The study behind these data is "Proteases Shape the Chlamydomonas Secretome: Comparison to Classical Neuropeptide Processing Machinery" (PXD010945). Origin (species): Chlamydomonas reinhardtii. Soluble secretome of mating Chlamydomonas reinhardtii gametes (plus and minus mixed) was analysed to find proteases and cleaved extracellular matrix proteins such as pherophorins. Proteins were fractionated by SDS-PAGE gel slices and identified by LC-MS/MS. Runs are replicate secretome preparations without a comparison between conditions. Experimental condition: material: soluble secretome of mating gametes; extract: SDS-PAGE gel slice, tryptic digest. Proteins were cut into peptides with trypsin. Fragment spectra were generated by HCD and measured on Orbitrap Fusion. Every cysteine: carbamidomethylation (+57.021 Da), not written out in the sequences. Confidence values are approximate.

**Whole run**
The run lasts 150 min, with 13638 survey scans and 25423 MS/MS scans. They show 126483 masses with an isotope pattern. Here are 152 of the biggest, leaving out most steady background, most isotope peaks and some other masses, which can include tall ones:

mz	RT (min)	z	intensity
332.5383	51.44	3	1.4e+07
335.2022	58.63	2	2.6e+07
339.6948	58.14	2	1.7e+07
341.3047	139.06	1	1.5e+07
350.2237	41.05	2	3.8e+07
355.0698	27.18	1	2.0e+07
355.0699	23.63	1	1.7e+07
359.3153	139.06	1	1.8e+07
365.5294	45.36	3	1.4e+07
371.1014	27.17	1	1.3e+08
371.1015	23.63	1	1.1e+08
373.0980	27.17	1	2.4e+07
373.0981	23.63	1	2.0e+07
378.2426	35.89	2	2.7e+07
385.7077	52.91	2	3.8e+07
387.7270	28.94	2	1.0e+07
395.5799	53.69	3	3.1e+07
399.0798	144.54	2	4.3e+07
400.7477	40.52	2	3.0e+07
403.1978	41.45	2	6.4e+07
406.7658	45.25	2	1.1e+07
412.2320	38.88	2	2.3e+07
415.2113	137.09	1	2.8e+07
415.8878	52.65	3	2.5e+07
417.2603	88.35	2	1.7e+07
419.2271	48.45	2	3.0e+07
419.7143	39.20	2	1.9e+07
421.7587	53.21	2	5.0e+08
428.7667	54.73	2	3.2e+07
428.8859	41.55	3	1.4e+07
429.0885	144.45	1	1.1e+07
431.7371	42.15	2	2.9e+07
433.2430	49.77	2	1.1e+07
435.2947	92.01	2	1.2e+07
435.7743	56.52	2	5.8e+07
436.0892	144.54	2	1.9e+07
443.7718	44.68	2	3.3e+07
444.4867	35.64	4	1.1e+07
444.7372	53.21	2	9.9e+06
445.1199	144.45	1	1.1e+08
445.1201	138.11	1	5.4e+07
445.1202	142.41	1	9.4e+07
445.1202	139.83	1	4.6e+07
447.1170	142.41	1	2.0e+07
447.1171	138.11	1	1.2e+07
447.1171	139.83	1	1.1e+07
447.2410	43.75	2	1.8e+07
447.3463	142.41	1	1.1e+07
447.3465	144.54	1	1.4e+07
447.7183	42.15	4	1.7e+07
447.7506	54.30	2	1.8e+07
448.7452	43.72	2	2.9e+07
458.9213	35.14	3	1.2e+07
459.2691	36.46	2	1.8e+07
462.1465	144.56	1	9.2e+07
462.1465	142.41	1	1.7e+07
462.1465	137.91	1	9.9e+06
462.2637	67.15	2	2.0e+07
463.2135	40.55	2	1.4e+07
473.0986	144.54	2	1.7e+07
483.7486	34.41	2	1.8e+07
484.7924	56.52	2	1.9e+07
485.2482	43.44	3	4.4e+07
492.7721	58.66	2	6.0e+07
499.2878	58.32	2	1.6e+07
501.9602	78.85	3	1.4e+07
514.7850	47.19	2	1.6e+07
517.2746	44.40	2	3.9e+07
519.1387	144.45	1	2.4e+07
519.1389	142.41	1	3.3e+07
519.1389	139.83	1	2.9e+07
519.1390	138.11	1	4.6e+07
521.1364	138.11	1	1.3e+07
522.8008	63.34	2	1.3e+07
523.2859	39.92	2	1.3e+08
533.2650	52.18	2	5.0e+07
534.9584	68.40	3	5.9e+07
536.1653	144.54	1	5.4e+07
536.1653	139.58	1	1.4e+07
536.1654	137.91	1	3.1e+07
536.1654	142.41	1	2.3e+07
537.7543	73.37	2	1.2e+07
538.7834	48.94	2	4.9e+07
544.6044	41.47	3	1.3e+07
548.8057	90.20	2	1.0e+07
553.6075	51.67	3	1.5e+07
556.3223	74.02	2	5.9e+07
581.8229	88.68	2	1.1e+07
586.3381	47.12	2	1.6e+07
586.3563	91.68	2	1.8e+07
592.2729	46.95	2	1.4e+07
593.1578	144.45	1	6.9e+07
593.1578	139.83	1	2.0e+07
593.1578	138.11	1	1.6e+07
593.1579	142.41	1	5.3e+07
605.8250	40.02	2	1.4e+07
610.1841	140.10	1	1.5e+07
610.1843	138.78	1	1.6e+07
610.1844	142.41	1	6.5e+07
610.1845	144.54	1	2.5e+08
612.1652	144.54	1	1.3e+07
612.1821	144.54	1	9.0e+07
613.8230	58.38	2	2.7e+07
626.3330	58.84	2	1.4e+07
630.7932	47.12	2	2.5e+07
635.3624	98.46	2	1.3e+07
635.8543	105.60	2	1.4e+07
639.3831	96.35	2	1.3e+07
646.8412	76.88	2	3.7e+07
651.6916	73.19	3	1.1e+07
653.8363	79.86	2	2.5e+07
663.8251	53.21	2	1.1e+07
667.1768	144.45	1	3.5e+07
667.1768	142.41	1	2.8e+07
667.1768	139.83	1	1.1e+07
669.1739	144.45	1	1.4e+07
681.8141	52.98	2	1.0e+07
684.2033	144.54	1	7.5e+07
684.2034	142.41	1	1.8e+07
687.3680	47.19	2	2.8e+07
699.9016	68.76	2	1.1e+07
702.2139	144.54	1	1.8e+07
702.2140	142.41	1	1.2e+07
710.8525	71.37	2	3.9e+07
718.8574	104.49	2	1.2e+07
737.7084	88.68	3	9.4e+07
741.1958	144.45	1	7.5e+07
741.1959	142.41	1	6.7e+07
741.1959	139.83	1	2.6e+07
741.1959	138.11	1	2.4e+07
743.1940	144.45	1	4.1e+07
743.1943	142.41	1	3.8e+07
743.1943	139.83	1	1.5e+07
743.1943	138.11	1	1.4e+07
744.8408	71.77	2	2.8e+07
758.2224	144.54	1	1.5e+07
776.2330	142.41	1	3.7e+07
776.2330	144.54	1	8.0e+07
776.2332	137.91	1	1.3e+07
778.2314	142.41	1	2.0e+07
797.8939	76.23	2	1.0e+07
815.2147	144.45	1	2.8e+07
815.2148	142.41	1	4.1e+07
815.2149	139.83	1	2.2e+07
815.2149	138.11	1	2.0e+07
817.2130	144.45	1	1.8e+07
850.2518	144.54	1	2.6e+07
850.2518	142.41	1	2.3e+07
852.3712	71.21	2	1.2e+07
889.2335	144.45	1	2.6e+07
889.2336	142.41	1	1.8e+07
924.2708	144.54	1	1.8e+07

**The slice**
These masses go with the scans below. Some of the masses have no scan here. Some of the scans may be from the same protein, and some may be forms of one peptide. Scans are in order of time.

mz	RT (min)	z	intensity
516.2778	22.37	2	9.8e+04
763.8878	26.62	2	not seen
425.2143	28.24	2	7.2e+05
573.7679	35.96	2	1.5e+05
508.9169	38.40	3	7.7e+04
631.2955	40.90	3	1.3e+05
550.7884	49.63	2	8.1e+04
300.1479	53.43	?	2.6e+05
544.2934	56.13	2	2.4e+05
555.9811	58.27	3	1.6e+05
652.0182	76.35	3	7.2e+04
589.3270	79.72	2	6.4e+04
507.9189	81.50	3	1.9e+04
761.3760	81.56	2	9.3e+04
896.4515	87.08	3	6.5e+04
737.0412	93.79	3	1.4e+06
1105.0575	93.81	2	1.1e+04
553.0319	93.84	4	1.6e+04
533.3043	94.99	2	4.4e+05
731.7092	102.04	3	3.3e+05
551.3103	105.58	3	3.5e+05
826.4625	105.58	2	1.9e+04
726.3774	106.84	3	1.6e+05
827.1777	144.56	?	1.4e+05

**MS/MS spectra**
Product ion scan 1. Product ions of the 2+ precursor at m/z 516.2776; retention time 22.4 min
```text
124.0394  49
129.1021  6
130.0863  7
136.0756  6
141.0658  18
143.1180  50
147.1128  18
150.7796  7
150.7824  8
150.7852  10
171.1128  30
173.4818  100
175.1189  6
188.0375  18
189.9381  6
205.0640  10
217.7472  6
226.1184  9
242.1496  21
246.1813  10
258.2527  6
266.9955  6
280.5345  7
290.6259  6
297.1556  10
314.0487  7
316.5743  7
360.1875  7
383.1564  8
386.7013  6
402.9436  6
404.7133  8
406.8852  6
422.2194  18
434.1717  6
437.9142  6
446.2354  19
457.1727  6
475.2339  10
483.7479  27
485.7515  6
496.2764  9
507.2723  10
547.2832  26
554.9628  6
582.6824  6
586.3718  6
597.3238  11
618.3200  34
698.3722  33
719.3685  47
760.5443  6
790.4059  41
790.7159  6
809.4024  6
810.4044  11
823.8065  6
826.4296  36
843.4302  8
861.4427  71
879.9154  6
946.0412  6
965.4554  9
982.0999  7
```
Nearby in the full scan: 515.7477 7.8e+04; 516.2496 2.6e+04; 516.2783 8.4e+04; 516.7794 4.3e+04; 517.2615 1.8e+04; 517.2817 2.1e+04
Rank 1: AVAATATAAER (99%)
Protein: Uncharacterized protein (CHLRE_13g579550v5, A8HTQ3)
Peak assignments: 143.1180 [a2]; 171.1128 [b2]; 175.1189 [y1]; 242.1496 [b3]; 360.1875 [y7^2+]; 386.7013 [y8-H2O^2+]; 422.2194 [y9-H2O^2+]; 446.2354 [y4]; 507.2723 [prec-H2O^2+]; 547.2832 [y5]; 618.3200 [y6]; 719.3685 [y7]; 790.4059 [y8]; 843.4302 [y9-H2O]; 861.4427 [y9]
Likely also present: GM[Oxidation]QTTSYVK (2+, m/z 515.75): 147.1128 [y1]; 205.0640 [b2]; 246.1813 [y2]; 434.1717 [b4]; 496.2764 [y4]; 597.3238 [y5]; 698.3722 [y6]; 826.4296 [y7]

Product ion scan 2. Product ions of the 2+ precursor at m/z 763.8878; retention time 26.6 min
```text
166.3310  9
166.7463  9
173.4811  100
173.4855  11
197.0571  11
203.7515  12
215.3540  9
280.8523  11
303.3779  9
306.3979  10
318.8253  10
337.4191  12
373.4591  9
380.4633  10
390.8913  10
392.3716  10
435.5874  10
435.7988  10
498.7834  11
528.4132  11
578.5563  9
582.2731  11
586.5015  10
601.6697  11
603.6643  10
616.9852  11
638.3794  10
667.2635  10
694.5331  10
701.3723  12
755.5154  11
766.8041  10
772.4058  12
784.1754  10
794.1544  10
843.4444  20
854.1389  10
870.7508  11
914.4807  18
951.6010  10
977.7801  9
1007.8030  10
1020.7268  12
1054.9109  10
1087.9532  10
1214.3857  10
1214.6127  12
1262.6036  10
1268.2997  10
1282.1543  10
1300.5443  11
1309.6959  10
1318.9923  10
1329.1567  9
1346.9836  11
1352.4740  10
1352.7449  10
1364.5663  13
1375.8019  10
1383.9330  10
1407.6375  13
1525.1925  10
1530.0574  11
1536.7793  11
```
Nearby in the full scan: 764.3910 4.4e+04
Rank 1: VEQQQAAAAGGAAAGAR (90%)
Protein: NAD(P)-binding domain-containing protein (CHLRE_02g095133v5, A0A2K3E1Q4)
Peak assignments: 701.3723 [y9]; 772.4058 [y10]; 843.4444 [y11]; 914.4807 [y12]

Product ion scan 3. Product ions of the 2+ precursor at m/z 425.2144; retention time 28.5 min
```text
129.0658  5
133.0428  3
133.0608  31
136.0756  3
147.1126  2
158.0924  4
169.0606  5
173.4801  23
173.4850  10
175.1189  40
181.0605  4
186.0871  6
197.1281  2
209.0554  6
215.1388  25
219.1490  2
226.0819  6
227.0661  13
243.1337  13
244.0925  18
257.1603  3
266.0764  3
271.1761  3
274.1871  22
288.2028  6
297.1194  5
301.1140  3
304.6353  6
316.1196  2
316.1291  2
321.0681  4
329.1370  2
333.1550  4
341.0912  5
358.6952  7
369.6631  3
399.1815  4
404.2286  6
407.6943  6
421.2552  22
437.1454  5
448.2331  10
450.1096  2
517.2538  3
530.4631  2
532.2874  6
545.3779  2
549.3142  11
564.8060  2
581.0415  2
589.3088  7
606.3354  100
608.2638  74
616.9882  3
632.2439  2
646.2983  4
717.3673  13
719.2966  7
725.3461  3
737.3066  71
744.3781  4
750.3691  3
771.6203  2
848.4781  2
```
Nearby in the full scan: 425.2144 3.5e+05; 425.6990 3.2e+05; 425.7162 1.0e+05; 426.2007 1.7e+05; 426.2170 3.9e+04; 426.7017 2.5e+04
Rank 1: DQGQFVR (99%)
Protein: HNH nuclease domain-containing protein (CHLRE_09g403900v5, A8J1M7)
Peak assignments: 158.0924 [y1-NH3]; 175.1189 [y1]; 186.0871 [int. QG]; 226.0819 [b2-H2O]; 227.0661 [b2-NH3]; 244.0925 [b2]; 257.1603 [y2-NH3]; 274.1871 [y2]; 301.1140 [b3]; 333.1550 [int. GQF]; 404.2286 [y3-NH3]; 421.2552 [y3]; 532.2874 [y4-NH3]; 549.3142 [y4]; 589.3088 [y5-NH3]; 606.3354 [y5]; 717.3673 [y6-NH3]

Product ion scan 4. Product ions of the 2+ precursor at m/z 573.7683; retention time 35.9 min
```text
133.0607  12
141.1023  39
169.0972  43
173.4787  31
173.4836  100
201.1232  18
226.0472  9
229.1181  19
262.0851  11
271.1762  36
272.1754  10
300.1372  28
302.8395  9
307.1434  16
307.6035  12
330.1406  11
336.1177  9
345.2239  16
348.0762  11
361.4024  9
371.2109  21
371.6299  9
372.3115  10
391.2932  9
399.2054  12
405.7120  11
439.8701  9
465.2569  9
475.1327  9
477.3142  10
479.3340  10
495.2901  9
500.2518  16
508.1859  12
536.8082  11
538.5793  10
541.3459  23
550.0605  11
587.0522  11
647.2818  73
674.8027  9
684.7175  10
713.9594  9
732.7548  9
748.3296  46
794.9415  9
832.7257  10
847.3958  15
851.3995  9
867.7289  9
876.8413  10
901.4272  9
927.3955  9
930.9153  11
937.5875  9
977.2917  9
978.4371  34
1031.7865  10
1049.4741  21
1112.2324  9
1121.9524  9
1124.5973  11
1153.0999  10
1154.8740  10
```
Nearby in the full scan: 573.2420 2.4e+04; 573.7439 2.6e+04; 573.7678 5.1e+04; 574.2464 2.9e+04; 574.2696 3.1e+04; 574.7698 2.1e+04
Rank 1: PAMVTPGADCK (99%)
Protein: Fructose-bisphosphate aldolase 1, chloroplastic (ALDCHL, Q42690)
Peak assignments: 141.1023 [a2]; 169.0972 [b2]; 300.1372 [b3]; 307.1434 [y2]; 371.2109 [a4]; 399.2054 [b4]; 500.2518 [b5]; 647.2818 [y6]; 748.3296 [y7]; 847.3958 [y8]; 978.4371 [y9]; 1049.4741 [y10]

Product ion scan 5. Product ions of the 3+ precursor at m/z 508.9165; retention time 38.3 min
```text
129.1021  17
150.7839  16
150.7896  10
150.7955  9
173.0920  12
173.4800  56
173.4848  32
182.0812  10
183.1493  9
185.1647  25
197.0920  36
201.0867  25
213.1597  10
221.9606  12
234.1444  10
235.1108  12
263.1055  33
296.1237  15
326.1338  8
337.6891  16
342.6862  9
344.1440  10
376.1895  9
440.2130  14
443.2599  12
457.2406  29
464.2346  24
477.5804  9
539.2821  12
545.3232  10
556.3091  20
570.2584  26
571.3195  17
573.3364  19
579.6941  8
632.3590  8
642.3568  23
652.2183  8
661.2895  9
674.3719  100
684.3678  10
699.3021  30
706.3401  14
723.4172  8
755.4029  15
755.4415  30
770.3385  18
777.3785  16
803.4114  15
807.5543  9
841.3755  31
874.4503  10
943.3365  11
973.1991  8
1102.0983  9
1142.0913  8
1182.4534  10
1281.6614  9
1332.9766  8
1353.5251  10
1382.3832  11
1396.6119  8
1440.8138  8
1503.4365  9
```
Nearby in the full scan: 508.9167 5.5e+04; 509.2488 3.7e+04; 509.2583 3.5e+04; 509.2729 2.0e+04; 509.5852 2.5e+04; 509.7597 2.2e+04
Rank 1: KAEQVQAAEFM[Oxidation]EK (99%)
Protein: Uncharacterized protein (CHLRE_13g579550v5, A8HTQ3)
Peak assignments: 129.1021 [y1-H2O]; 342.6862 [b6^2+]; 440.2130 [b4-NH3]; 457.2406 [b4]; 539.2821 [b5-NH3]; 556.3091 [b5]; 570.2584 [y4]; 684.3678 [b6]; 699.3021 [y5]; 706.3401 [y6-CH4SO]; 755.4029 [b7]; 770.3385 [y6]; 777.3785 [y7-CH4SO]; 841.3755 [y7]

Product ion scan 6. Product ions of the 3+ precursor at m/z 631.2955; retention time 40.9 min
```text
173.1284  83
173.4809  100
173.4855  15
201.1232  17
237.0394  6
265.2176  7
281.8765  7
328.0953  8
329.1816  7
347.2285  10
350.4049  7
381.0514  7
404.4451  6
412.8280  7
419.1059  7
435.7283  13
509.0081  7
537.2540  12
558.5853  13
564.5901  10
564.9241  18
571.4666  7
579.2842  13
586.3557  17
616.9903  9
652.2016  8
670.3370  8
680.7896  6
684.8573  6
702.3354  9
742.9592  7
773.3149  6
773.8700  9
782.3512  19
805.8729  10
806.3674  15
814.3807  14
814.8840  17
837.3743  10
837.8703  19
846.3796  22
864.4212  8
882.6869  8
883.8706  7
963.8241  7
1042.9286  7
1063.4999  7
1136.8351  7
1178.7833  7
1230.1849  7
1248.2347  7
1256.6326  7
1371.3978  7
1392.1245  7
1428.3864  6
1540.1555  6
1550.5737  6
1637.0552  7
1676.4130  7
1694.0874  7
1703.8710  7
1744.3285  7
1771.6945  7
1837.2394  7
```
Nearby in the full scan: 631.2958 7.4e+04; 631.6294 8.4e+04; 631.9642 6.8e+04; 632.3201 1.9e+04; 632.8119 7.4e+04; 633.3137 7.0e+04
Rank 1: TVQCM[Oxidation]VTGEHM[Oxidation]PAASIK (99%)
Protein: HNH nuclease domain-containing protein (CHLRE_09g403900v5, A8J1M7)
Peak assignments: 173.1284 [a2]; 201.1232 [b2]; 329.1816 [b3]; 347.2285 [y3]; 435.7283 [y8^2+]; 564.5901 [y15^3+]; 564.9241 [y15^3+ iso1]; 579.2842 [y11^2+]; 586.3557 [y6]; 670.3370 [y13-CH4SO^2+]; 702.3354 [y13^2+]; 782.3512 [y14^2+]; 814.3807 [y15-CH4SO^2+]; 814.8840 [y15-CH4SO^2+ iso1]; 837.3743 [y15-H2O^2+]; 837.8703 [y15-NH3^2+]; 846.3796 [y15^2+]; 1256.6326 [y12]

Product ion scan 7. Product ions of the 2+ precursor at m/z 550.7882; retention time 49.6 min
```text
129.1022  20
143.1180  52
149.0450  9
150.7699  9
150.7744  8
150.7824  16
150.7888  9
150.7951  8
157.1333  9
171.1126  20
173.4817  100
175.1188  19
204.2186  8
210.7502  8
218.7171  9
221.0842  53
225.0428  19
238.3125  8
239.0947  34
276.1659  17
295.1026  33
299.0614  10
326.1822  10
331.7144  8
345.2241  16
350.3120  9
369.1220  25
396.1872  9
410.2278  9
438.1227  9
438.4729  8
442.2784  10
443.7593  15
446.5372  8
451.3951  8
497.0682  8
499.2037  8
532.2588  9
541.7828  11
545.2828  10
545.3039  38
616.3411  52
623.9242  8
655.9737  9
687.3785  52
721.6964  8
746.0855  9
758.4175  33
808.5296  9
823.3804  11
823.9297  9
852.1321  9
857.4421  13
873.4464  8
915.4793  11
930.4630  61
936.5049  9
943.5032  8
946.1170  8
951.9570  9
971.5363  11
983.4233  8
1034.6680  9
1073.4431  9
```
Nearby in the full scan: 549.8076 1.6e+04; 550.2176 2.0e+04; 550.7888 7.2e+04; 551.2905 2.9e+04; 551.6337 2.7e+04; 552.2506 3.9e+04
Rank 1: GLGDAAAAEAVR (99%)
Protein: NAD(P)-binding domain-containing protein (CHLRE_02g095133v5, A0A2K3E1Q4)
Peak assignments: 143.1180 [a2]; 171.1126 [b2]; 175.1188 [y1]; 345.2241 [y3]; 396.1872 [b5-H2O]; 541.7828 [prec-H2O^2+]; 545.3039 [y5]; 616.3411 [y6]; 687.3785 [y7]; 758.4175 [y8]; 873.4464 [y9]; 930.4630 [y10]

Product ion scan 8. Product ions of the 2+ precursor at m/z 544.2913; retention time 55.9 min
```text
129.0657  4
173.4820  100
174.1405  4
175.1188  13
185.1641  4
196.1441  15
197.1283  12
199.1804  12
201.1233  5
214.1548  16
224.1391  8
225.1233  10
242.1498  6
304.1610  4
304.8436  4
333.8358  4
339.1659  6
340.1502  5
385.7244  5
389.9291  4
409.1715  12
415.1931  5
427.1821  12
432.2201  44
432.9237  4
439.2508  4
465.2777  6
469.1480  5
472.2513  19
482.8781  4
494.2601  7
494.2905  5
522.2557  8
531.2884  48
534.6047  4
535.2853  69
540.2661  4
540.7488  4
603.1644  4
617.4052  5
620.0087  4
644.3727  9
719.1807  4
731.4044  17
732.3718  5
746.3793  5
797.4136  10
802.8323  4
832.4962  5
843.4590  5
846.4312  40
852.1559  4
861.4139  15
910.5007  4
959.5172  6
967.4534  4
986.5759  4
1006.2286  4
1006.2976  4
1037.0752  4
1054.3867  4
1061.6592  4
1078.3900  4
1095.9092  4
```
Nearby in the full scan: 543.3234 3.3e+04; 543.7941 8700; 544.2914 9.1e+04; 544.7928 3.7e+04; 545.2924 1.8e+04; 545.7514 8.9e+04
Rank 1: QLDSLVGAER (99%)
Protein: Uncharacterized protein (CHLRE_13g579550v5, A8HTQ3)
Peak assignments: 129.0657 [int. GA]; 175.1188 [y1]; 201.1233 [int. SL]; 214.1548 [a2]; 224.1391 [b2-H2O]; 225.1233 [b2-NH3]; 242.1498 [b2]; 304.1610 [y2]; 339.1659 [b3-H2O]; 340.1502 [b3-NH3]; 415.1931 [y4-NH3]; 427.1821 [b4-NH3]; 432.2201 [y4]; 531.2884 [y5]; 535.2853 [prec-H2O^2+]; 540.2661 [b5-NH3]; 644.3727 [y6]; 731.4044 [y7]; 846.4312 [y8]; 959.5172 [y9]

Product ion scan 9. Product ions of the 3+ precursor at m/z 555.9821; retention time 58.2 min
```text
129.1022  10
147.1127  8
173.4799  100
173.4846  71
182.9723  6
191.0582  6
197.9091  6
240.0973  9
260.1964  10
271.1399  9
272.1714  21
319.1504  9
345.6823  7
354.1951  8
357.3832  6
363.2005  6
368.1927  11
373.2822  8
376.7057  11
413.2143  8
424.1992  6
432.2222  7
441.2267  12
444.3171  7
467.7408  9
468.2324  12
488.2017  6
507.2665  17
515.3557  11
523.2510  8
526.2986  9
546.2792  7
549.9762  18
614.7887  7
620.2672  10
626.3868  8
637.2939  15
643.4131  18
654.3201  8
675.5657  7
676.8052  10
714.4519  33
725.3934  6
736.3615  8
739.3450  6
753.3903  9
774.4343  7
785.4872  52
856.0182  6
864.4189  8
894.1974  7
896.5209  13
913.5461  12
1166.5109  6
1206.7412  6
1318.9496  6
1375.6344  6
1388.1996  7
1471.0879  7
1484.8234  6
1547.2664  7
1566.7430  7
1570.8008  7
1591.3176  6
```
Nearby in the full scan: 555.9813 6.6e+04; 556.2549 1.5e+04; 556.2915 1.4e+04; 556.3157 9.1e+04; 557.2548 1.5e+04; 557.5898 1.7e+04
Rank 1: QGKPENVQAAQAALLK (99%)
Protein: Fructose-bisphosphate aldolase 1, chloroplastic (ALDCHL, Q42690)
Peak assignments: 129.1022 [y1-H2O]; 147.1127 [y1]; 260.1964 [y2]; 271.1399 [int. QAA]; 319.1504 [b6-NH3^2+]; 368.1927 [b7-H2O^2+]; 373.2822 [y3]; 413.2143 [int. NVQA]; 432.2222 [b8-H2O^2+]; 441.2267 [b8^2+]; 444.3171 [y4]; 467.7408 [b9-H2O^2+]; 468.2324 [b9-NH3^2+]; 515.3557 [y5]; 523.2510 [b5-NH3]; 549.9762 [prec-H2O^3+]; 626.3868 [y6-NH3]; 637.2939 [b6-NH3]; 643.4131 [y6]; 654.3201 [b6]; 714.4519 [y7]; 725.3934 [a7]; 736.3615 [b7-NH3]; 753.3903 [b7]; 785.4872 [y8]; 864.4189 [b8-NH3]; 896.5209 [y9-NH3]; 913.5461 [y9]

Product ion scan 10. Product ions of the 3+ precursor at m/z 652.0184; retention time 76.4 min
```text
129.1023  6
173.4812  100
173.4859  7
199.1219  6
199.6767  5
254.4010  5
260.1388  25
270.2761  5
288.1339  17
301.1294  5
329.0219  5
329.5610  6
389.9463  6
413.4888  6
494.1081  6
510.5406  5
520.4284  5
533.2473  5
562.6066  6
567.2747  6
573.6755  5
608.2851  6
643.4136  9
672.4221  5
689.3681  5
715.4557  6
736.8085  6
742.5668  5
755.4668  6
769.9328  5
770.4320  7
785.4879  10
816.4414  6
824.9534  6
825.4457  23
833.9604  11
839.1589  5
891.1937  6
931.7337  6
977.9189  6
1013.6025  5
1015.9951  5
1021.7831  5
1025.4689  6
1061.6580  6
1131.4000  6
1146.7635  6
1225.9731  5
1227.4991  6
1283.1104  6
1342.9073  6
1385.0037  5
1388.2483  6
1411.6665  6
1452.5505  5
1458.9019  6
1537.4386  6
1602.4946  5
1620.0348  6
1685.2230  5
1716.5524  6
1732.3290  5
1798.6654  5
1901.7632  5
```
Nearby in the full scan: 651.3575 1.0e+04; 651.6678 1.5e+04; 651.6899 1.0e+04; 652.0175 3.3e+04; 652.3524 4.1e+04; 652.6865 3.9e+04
Rank 1: TWQGKPENVQ[Deamidated]AAQAALLK (50%); or TWQGKPEN[Deamidated]VQAAQAALLK (25%)
Localization is not certain.
Protein: Fructose-bisphosphate aldolase 1, chloroplastic (ALDCHL, Q42690), if the peptide is right
Peak assignments for the leading candidate: 129.1023 [y1-H2O]; 260.1388 [a2]; 288.1339 [b2]; 643.4136 [y6]; 769.9328 [y15^2+]; 770.4320 [y15^2+ iso1]; 785.4879 [y8]; 824.9534 [y16-H2O^2+]; 825.4457 [y16-NH3^2+]; 833.9604 [y16^2+]; 1013.6025 [y10]

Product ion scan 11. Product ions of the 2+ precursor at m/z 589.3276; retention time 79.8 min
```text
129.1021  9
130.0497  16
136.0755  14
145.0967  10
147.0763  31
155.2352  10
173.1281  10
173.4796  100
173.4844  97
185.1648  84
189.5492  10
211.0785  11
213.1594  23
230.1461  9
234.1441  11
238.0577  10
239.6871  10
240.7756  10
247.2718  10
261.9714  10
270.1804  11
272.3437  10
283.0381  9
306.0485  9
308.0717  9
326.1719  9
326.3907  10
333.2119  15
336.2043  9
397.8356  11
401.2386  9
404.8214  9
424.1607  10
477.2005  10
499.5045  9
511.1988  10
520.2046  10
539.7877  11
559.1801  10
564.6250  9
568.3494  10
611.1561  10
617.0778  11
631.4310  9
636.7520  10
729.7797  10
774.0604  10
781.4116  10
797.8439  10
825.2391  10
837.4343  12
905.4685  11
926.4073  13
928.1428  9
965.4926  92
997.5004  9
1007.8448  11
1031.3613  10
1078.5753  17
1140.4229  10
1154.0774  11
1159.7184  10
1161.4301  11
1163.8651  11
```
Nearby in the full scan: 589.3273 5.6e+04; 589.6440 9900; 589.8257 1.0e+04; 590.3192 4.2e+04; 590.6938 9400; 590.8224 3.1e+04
Rank 1: VLGADEFIVSK (99%)
Protein: Enoyl reductase (ER) domain-containing protein (CHLRE_03g207800v5, A0A2K3DYW8)
Peak assignments: 129.1021 [y1-H2O]; 185.1648 [a2]; 213.1594 [b2]; 234.1441 [y2]; 270.1804 [b3]; 333.2119 [y3]; 539.7877 [y10^2+]; 837.4343 [y7]; 965.4926 [y9]; 1078.5753 [y10]

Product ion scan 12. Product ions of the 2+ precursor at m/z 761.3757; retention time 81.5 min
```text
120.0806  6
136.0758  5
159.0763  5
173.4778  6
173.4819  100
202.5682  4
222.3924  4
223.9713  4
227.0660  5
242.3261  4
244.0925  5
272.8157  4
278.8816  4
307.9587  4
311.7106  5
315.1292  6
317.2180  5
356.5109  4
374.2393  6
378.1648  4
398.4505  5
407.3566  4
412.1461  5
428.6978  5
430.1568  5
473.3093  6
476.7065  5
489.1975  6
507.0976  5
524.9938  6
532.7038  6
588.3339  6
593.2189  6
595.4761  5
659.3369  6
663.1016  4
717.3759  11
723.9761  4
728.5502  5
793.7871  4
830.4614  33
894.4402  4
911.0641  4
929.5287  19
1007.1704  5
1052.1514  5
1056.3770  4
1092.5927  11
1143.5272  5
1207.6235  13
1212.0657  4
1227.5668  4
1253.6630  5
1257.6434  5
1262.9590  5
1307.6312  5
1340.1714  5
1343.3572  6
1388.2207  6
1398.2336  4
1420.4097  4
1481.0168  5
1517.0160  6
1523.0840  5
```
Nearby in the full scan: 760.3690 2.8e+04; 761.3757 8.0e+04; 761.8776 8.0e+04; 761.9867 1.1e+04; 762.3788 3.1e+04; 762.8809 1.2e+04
Rank 1: GEQDYVLEDVGAVK (99%)
Protein: NusG-like N-terminal domain-containing protein (CHLRE_06g284550v5, A0A2K3DPV0)
Peak assignments: 136.0758 [immonium Y]; 159.0763 [a2]; 315.1292 [b3]; 317.2180 [y3]; 374.2393 [y4]; 378.1648 [int. DYV]; 412.1461 [b4-H2O]; 430.1568 [b4]; 473.3093 [y5]; 588.3339 [y6]; 593.2189 [b5]; 659.3369 [y12-H2O^2+]; 717.3759 [y7]; 830.4614 [y8]; 929.5287 [y9]; 1092.5927 [y10]; 1207.6235 [y11]

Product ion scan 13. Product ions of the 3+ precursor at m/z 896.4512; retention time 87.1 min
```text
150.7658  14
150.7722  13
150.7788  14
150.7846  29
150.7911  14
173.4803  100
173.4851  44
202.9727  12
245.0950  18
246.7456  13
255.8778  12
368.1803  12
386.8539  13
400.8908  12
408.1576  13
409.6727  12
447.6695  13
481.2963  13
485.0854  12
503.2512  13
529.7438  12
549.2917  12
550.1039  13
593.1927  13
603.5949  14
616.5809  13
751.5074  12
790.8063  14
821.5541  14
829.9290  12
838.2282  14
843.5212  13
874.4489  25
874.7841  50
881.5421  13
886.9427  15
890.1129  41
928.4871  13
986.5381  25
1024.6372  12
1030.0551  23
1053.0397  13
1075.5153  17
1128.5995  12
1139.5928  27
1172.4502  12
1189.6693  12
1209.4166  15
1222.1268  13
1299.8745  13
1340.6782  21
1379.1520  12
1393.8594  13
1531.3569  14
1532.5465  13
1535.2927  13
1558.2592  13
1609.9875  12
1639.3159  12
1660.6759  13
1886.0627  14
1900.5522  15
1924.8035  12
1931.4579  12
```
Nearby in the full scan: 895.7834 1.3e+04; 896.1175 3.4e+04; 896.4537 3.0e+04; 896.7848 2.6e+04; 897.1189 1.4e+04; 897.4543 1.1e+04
Rank 1: none found

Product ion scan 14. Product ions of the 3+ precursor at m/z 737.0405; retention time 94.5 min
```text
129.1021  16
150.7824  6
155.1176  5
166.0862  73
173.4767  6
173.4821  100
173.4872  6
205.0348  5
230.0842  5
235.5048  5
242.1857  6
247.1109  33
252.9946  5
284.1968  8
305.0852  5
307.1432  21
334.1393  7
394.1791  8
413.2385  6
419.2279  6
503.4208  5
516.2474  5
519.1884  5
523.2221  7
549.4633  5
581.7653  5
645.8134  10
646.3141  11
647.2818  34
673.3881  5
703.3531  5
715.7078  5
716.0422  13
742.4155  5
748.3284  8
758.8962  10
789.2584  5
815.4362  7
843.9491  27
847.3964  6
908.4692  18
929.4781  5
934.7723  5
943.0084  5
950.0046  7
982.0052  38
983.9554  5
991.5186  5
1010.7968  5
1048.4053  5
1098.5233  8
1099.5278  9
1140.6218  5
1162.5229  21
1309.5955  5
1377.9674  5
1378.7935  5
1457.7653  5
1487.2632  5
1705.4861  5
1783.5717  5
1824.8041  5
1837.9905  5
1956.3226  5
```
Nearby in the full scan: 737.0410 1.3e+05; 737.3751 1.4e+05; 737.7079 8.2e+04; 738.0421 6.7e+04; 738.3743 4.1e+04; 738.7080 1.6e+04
Compared with scan 4, this peptide measures about 1062.58 Da heavier. Recurring here: scan 4's y2, y6, y7 and y8.
Rank 1: VM[Oxidation]FEGILLKPAM[Oxidation]VTPGADCK (99%)
Protein: Fructose-bisphosphate aldolase 1, chloroplastic (ALDCHL, Q42690)
Peak assignments: 129.1021 [y1-H2O]; 247.1109 [b2]; 284.1968 [int. GIL]; 307.1432 [y2]; 334.1393 [int. FEG]; 394.1791 [b3]; 413.2385 [int. EGIL]; 516.2474 [b5-CH4SO]; 523.2221 [b4]; 581.7653 [y11^2+]; 645.8134 [y12^2+]; 646.3141 [y12^2+ iso1]; 647.2818 [y6]; 715.7078 [prec-CH4SO^3+]; 716.0422 [prec-CH4SO^3+ iso1]; 742.4155 [b7-CH4SO]; 748.3284 [y7]; 758.8962 [y14^2+]; 815.4362 [y15^2+]; 843.9491 [y16^2+]; 847.3964 [y8]; 908.4692 [y17^2+]; 950.0046 [y18-CH4SO^2+]; 982.0052 [y18^2+]; 1098.5233 [y11-CH4SO]; 1099.5278 [y11-CH4SO iso1]; 1162.5229 [y11]

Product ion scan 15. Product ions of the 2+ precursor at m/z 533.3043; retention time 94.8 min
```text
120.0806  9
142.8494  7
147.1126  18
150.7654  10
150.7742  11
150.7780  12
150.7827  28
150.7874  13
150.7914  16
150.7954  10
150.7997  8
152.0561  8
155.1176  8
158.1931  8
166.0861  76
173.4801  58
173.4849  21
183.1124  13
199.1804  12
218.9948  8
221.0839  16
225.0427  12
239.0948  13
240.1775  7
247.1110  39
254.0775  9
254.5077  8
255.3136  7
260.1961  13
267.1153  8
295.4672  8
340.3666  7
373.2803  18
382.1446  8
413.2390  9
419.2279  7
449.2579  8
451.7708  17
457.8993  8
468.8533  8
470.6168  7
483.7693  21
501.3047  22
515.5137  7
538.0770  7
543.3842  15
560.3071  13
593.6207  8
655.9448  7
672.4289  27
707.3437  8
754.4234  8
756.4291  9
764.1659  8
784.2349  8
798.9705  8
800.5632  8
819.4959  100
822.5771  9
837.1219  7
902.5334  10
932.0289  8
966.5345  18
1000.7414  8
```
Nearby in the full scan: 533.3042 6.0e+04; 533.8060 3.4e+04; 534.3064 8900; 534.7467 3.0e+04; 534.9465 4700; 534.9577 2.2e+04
Rank 1: VM[Oxidation]FEGILLK (99%)
Protein: Fructose-bisphosphate aldolase 1, chloroplastic (ALDCHL, Q42690)
Peak assignments: 120.0806 [immonium F]; 147.1126 [y1]; 183.1124 [b2-CH4SO]; 247.1110 [b2]; 260.1961 [y2]; 373.2803 [y3]; 413.2390 [int. EGIL]; 451.7708 [y8-CH4SO^2+]; 483.7693 [y8^2+]; 501.3047 [prec-CH4SO^2+]; 543.3842 [y5]; 672.4289 [y6]; 819.4959 [y7]; 902.5334 [y8-CH4SO]; 966.5345 [y8]

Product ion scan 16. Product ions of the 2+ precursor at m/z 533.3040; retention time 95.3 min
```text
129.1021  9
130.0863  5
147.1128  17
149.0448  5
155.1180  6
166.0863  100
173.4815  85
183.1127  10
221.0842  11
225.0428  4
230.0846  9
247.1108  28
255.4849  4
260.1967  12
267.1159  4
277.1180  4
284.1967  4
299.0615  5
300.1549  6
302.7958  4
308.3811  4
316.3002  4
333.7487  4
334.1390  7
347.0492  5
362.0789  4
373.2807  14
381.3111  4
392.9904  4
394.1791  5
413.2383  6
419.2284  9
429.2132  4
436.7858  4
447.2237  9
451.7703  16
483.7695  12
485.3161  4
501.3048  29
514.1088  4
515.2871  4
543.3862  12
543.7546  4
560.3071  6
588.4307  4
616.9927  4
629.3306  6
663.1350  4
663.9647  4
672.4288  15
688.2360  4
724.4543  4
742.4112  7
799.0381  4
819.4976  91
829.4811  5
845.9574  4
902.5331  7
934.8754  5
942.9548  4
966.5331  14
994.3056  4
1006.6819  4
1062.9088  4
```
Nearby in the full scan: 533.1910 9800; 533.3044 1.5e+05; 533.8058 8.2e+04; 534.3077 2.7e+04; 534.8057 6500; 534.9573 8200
The same precursor as scan 15. The peaks in common include scan 15's y1, y2, y3, y5, y6, y7, y8 and y8^2+.
Rank 1: VM[Oxidation]FEGILLK (99%)
Protein: Fructose-bisphosphate aldolase 1, chloroplastic (ALDCHL, Q42690)
Peak assignments: 129.1021 [y1-H2O]; 130.0863 [y1-NH3]; 147.1128 [y1]; 183.1127 [b2-CH4SO]; 247.1108 [b2]; 260.1967 [y2]; 284.1967 [int. GIL]; 300.1549 [int. EGI]; 334.1390 [int. FEG]; 373.2807 [y3]; 394.1791 [b3]; 413.2383 [int. EGIL]; 447.2237 [int. FEGI]; 451.7703 [y8-CH4SO^2+]; 483.7695 [y8^2+]; 501.3048 [prec-CH4SO^2+]; 543.3862 [y5]; 629.3306 [b6-CH4SO]; 672.4288 [y6]; 742.4112 [b7-CH4SO]; 819.4976 [y7]; 902.5331 [y8-CH4SO]; 966.5331 [y8]

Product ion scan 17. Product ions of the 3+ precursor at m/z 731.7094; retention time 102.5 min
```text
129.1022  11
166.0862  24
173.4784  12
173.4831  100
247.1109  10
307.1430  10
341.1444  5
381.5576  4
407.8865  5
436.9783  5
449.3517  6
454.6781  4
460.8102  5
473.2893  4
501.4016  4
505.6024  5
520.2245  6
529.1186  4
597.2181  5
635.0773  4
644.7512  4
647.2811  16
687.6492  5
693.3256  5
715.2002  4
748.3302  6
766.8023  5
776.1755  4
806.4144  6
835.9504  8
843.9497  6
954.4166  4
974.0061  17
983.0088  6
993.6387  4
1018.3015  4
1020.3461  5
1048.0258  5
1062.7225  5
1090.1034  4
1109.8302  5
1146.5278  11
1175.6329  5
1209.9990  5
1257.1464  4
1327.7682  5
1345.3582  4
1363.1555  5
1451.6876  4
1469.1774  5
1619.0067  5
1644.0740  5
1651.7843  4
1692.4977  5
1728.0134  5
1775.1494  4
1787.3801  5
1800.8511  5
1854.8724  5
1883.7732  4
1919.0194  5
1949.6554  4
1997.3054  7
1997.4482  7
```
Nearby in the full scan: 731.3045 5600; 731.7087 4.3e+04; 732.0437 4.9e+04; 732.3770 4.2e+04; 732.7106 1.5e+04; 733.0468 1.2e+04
Relative to scan 14, this peptide measures about 15.99 Da lighter. The peaks in common include that scan's b2, y2, y6 and y7. Shifted by that mass, divided by the ion's charge: scan 14's y11 to 1146.5278, y16^2+ to 835.9504, y18^2+ to 974.0061.
Rank 1: VM[Oxidation]FEGILLKPAMVTPGADCK (90%)
Protein: Fructose-bisphosphate aldolase 1, chloroplastic (ALDCHL, Q42690)
Peak assignments: 129.1022 [y1-H2O]; 247.1109 [b2]; 307.1430 [y2]; 647.2811 [y6]; 693.3256 [b6]; 748.3302 [y7]; 806.4144 [b7]; 835.9504 [y16^2+]; 974.0061 [y18^2+]; 1146.5278 [y11]

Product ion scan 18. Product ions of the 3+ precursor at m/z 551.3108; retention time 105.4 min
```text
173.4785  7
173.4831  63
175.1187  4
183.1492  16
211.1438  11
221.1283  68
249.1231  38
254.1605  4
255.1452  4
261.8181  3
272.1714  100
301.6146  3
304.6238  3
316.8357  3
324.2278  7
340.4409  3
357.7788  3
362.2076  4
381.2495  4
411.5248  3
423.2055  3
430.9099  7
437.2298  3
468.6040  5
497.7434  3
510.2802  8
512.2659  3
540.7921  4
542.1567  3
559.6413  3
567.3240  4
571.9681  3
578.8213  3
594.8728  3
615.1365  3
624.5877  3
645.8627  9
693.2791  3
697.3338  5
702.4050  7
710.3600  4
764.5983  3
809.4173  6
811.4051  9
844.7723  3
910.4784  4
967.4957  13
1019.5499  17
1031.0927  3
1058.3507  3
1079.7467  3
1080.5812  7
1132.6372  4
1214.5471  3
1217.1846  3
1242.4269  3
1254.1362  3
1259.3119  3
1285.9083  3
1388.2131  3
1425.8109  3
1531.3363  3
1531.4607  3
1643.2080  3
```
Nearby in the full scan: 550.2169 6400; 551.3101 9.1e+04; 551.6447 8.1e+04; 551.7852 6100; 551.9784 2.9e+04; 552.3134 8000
Rank 1: TFLPLLGVTSVHDPR (99%)
Protein: HNH nuclease domain-containing protein (CHLRE_09g403900v5, A8J1M7)
Peak assignments: 175.1187 [y1]; 183.1492 [int. LP-CO]; 211.1438 [int. LP]; 221.1283 [a2]; 249.1231 [b2]; 254.1605 [y2-H2O]; 255.1452 [y2-NH3]; 272.1714 [y2]; 324.2278 [int. LPL]; 362.2076 [b3]; 381.2495 [int. PLLG]; 430.9099 [y12^3+]; 468.6040 [y13^3+]; 540.7921 [y10^2+]; 645.8627 [y12^2+]; 702.4050 [y13^2+]; 710.3600 [y6]; 811.4051 [y7]; 910.4784 [y8]; 967.4957 [y9]; 1080.5812 [y10]

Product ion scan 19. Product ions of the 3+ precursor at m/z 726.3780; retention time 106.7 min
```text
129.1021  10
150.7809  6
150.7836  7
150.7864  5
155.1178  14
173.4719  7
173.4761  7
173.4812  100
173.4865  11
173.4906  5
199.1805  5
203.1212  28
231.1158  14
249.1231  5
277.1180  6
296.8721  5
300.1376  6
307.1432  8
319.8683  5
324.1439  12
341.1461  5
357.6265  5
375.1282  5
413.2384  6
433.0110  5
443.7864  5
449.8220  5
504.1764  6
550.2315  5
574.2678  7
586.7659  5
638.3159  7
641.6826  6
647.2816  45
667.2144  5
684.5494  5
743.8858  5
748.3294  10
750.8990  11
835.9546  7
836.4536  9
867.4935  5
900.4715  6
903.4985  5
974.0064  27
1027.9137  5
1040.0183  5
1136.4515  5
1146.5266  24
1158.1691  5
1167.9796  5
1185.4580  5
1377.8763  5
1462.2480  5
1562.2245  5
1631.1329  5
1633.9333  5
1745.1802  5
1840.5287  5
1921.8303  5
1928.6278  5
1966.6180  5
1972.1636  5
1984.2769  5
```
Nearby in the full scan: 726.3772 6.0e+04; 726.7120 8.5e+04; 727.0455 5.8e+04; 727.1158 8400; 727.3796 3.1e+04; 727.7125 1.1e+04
Against scan 17, this peptide measures about 15.99 Da lighter. The peaks in common include scan 17's y2, y6, y7, y11, y16^2+ and y18^2+. Shifted by that mass: scan 17's b2 to 231.1158.
Rank 1: VMFEGILLKPAMVTPGADCK (99%)
Protein: Fructose-bisphosphate aldolase 1, chloroplastic (ALDCHL, Q42690)
Peak assignments: 129.1021 [y1-H2O]; 203.1212 [a2]; 231.1158 [b2]; 300.1376 [int. PAM]; 307.1432 [y2]; 324.1439 [y6^2+]; 341.1461 [int. PGAD]; 413.2384 [int. EGIL]; 550.2315 [y5]; 647.2816 [y6]; 748.3294 [y7]; 750.8990 [y14^2+]; 835.9546 [y16^2+]; 836.4536 [y16^2+ iso1]; 900.4715 [y17^2+]; 903.4985 [b8]; 974.0064 [y18^2+]; 1146.5266 [y11]

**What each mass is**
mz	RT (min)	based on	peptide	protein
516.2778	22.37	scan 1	AVAATATAAER	Uncharacterized protein (A8HTQ3)
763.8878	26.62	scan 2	VEQQQAAAAGGAAAGAR	NAD(P)-binding domain-containing protein (A0A2K3E1Q4)
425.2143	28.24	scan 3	DQGQFVR	HNH nuclease domain-containing protein (A8J1M7)
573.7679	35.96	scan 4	PAMVTPGADCK	ALDCHL
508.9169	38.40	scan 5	KAEQVQAAEFM[Oxidation]EK	Uncharacterized protein (A8HTQ3)
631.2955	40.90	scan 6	TVQCM[Oxidation]VTGEHM[Oxidation]PAASIK	HNH nuclease domain-containing protein (A8J1M7)
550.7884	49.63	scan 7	GLGDAAAAEAVR	NAD(P)-binding domain-containing protein (A0A2K3E1Q4)
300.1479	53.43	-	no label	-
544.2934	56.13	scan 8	QLDSLVGAER	Uncharacterized protein (A8HTQ3)
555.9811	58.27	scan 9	QGKPENVQAAQAALLK	ALDCHL
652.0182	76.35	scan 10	TWQGKPENVQ[Deamidated]AAQAALLK (uncertain)	ALDCHL, if the peptide is right
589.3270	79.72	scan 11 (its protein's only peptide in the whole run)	VLGADEFIVSK	Enoyl reductase (ER) domain-containing protein (A0A2K3DYW8) (rests on one peptide)
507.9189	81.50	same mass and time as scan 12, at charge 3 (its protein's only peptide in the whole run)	GEQDYVLEDVGAVK	NusG-like N-terminal domain-containing protein (A0A2K3DPV0) (rests on one peptide)
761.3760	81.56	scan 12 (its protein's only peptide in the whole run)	GEQDYVLEDVGAVK	NusG-like N-terminal domain-containing protein (A0A2K3DPV0) (rests on one peptide)
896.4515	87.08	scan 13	no label	-
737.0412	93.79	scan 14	VM[Oxidation]FEGILLKPAM[Oxidation]VTPGADCK	ALDCHL
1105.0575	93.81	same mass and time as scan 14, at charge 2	VM[Oxidation]FEGILLKPAM[Oxidation]VTPGADCK	ALDCHL
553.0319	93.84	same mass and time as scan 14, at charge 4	VM[Oxidation]FEGILLKPAM[Oxidation]VTPGADCK	ALDCHL
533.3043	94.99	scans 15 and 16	VM[Oxidation]FEGILLK	ALDCHL
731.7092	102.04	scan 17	VM[Oxidation]FEGILLKPAMVTPGADCK	ALDCHL
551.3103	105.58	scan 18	TFLPLLGVTSVHDPR	HNH nuclease domain-containing protein (A8J1M7)
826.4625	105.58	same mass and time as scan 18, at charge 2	TFLPLLGVTSVHDPR	HNH nuclease domain-containing protein (A8J1M7)
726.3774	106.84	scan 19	VMFEGILLKPAMVTPGADCK	ALDCHL
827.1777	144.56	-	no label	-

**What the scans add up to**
- Scans 1, 5 and 8: 3 peptides of Uncharacterized protein (CHLRE_13g579550v5, A8HTQ3). These scans cover residues 132-141, 171-181 and 221-233 of its 246 residues.
- Scans 2 and 7: 2 peptides of NAD(P)-binding domain-containing protein (CHLRE_02g095133v5, A0A2K3E1Q4). These scans cover residues 207-218 and 243-259 of its 314 residues.
- Scans 3, 6 and 18: 3 peptides of HNH nuclease domain-containing protein (CHLRE_09g403900v5, A8J1M7). These scans cover residues 120-126, 160-176 and 188-202 of its 348 residues.
- Scans 4, 9, 14, 15, 16, 17 and 19: 4 peptides of Fructose-bisphosphate aldolase 1, chloroplastic (ALDCHL, Q42690). These scans cover residues 238-257 and 329-344 of its 377 residues. Scan 10 may belong here too.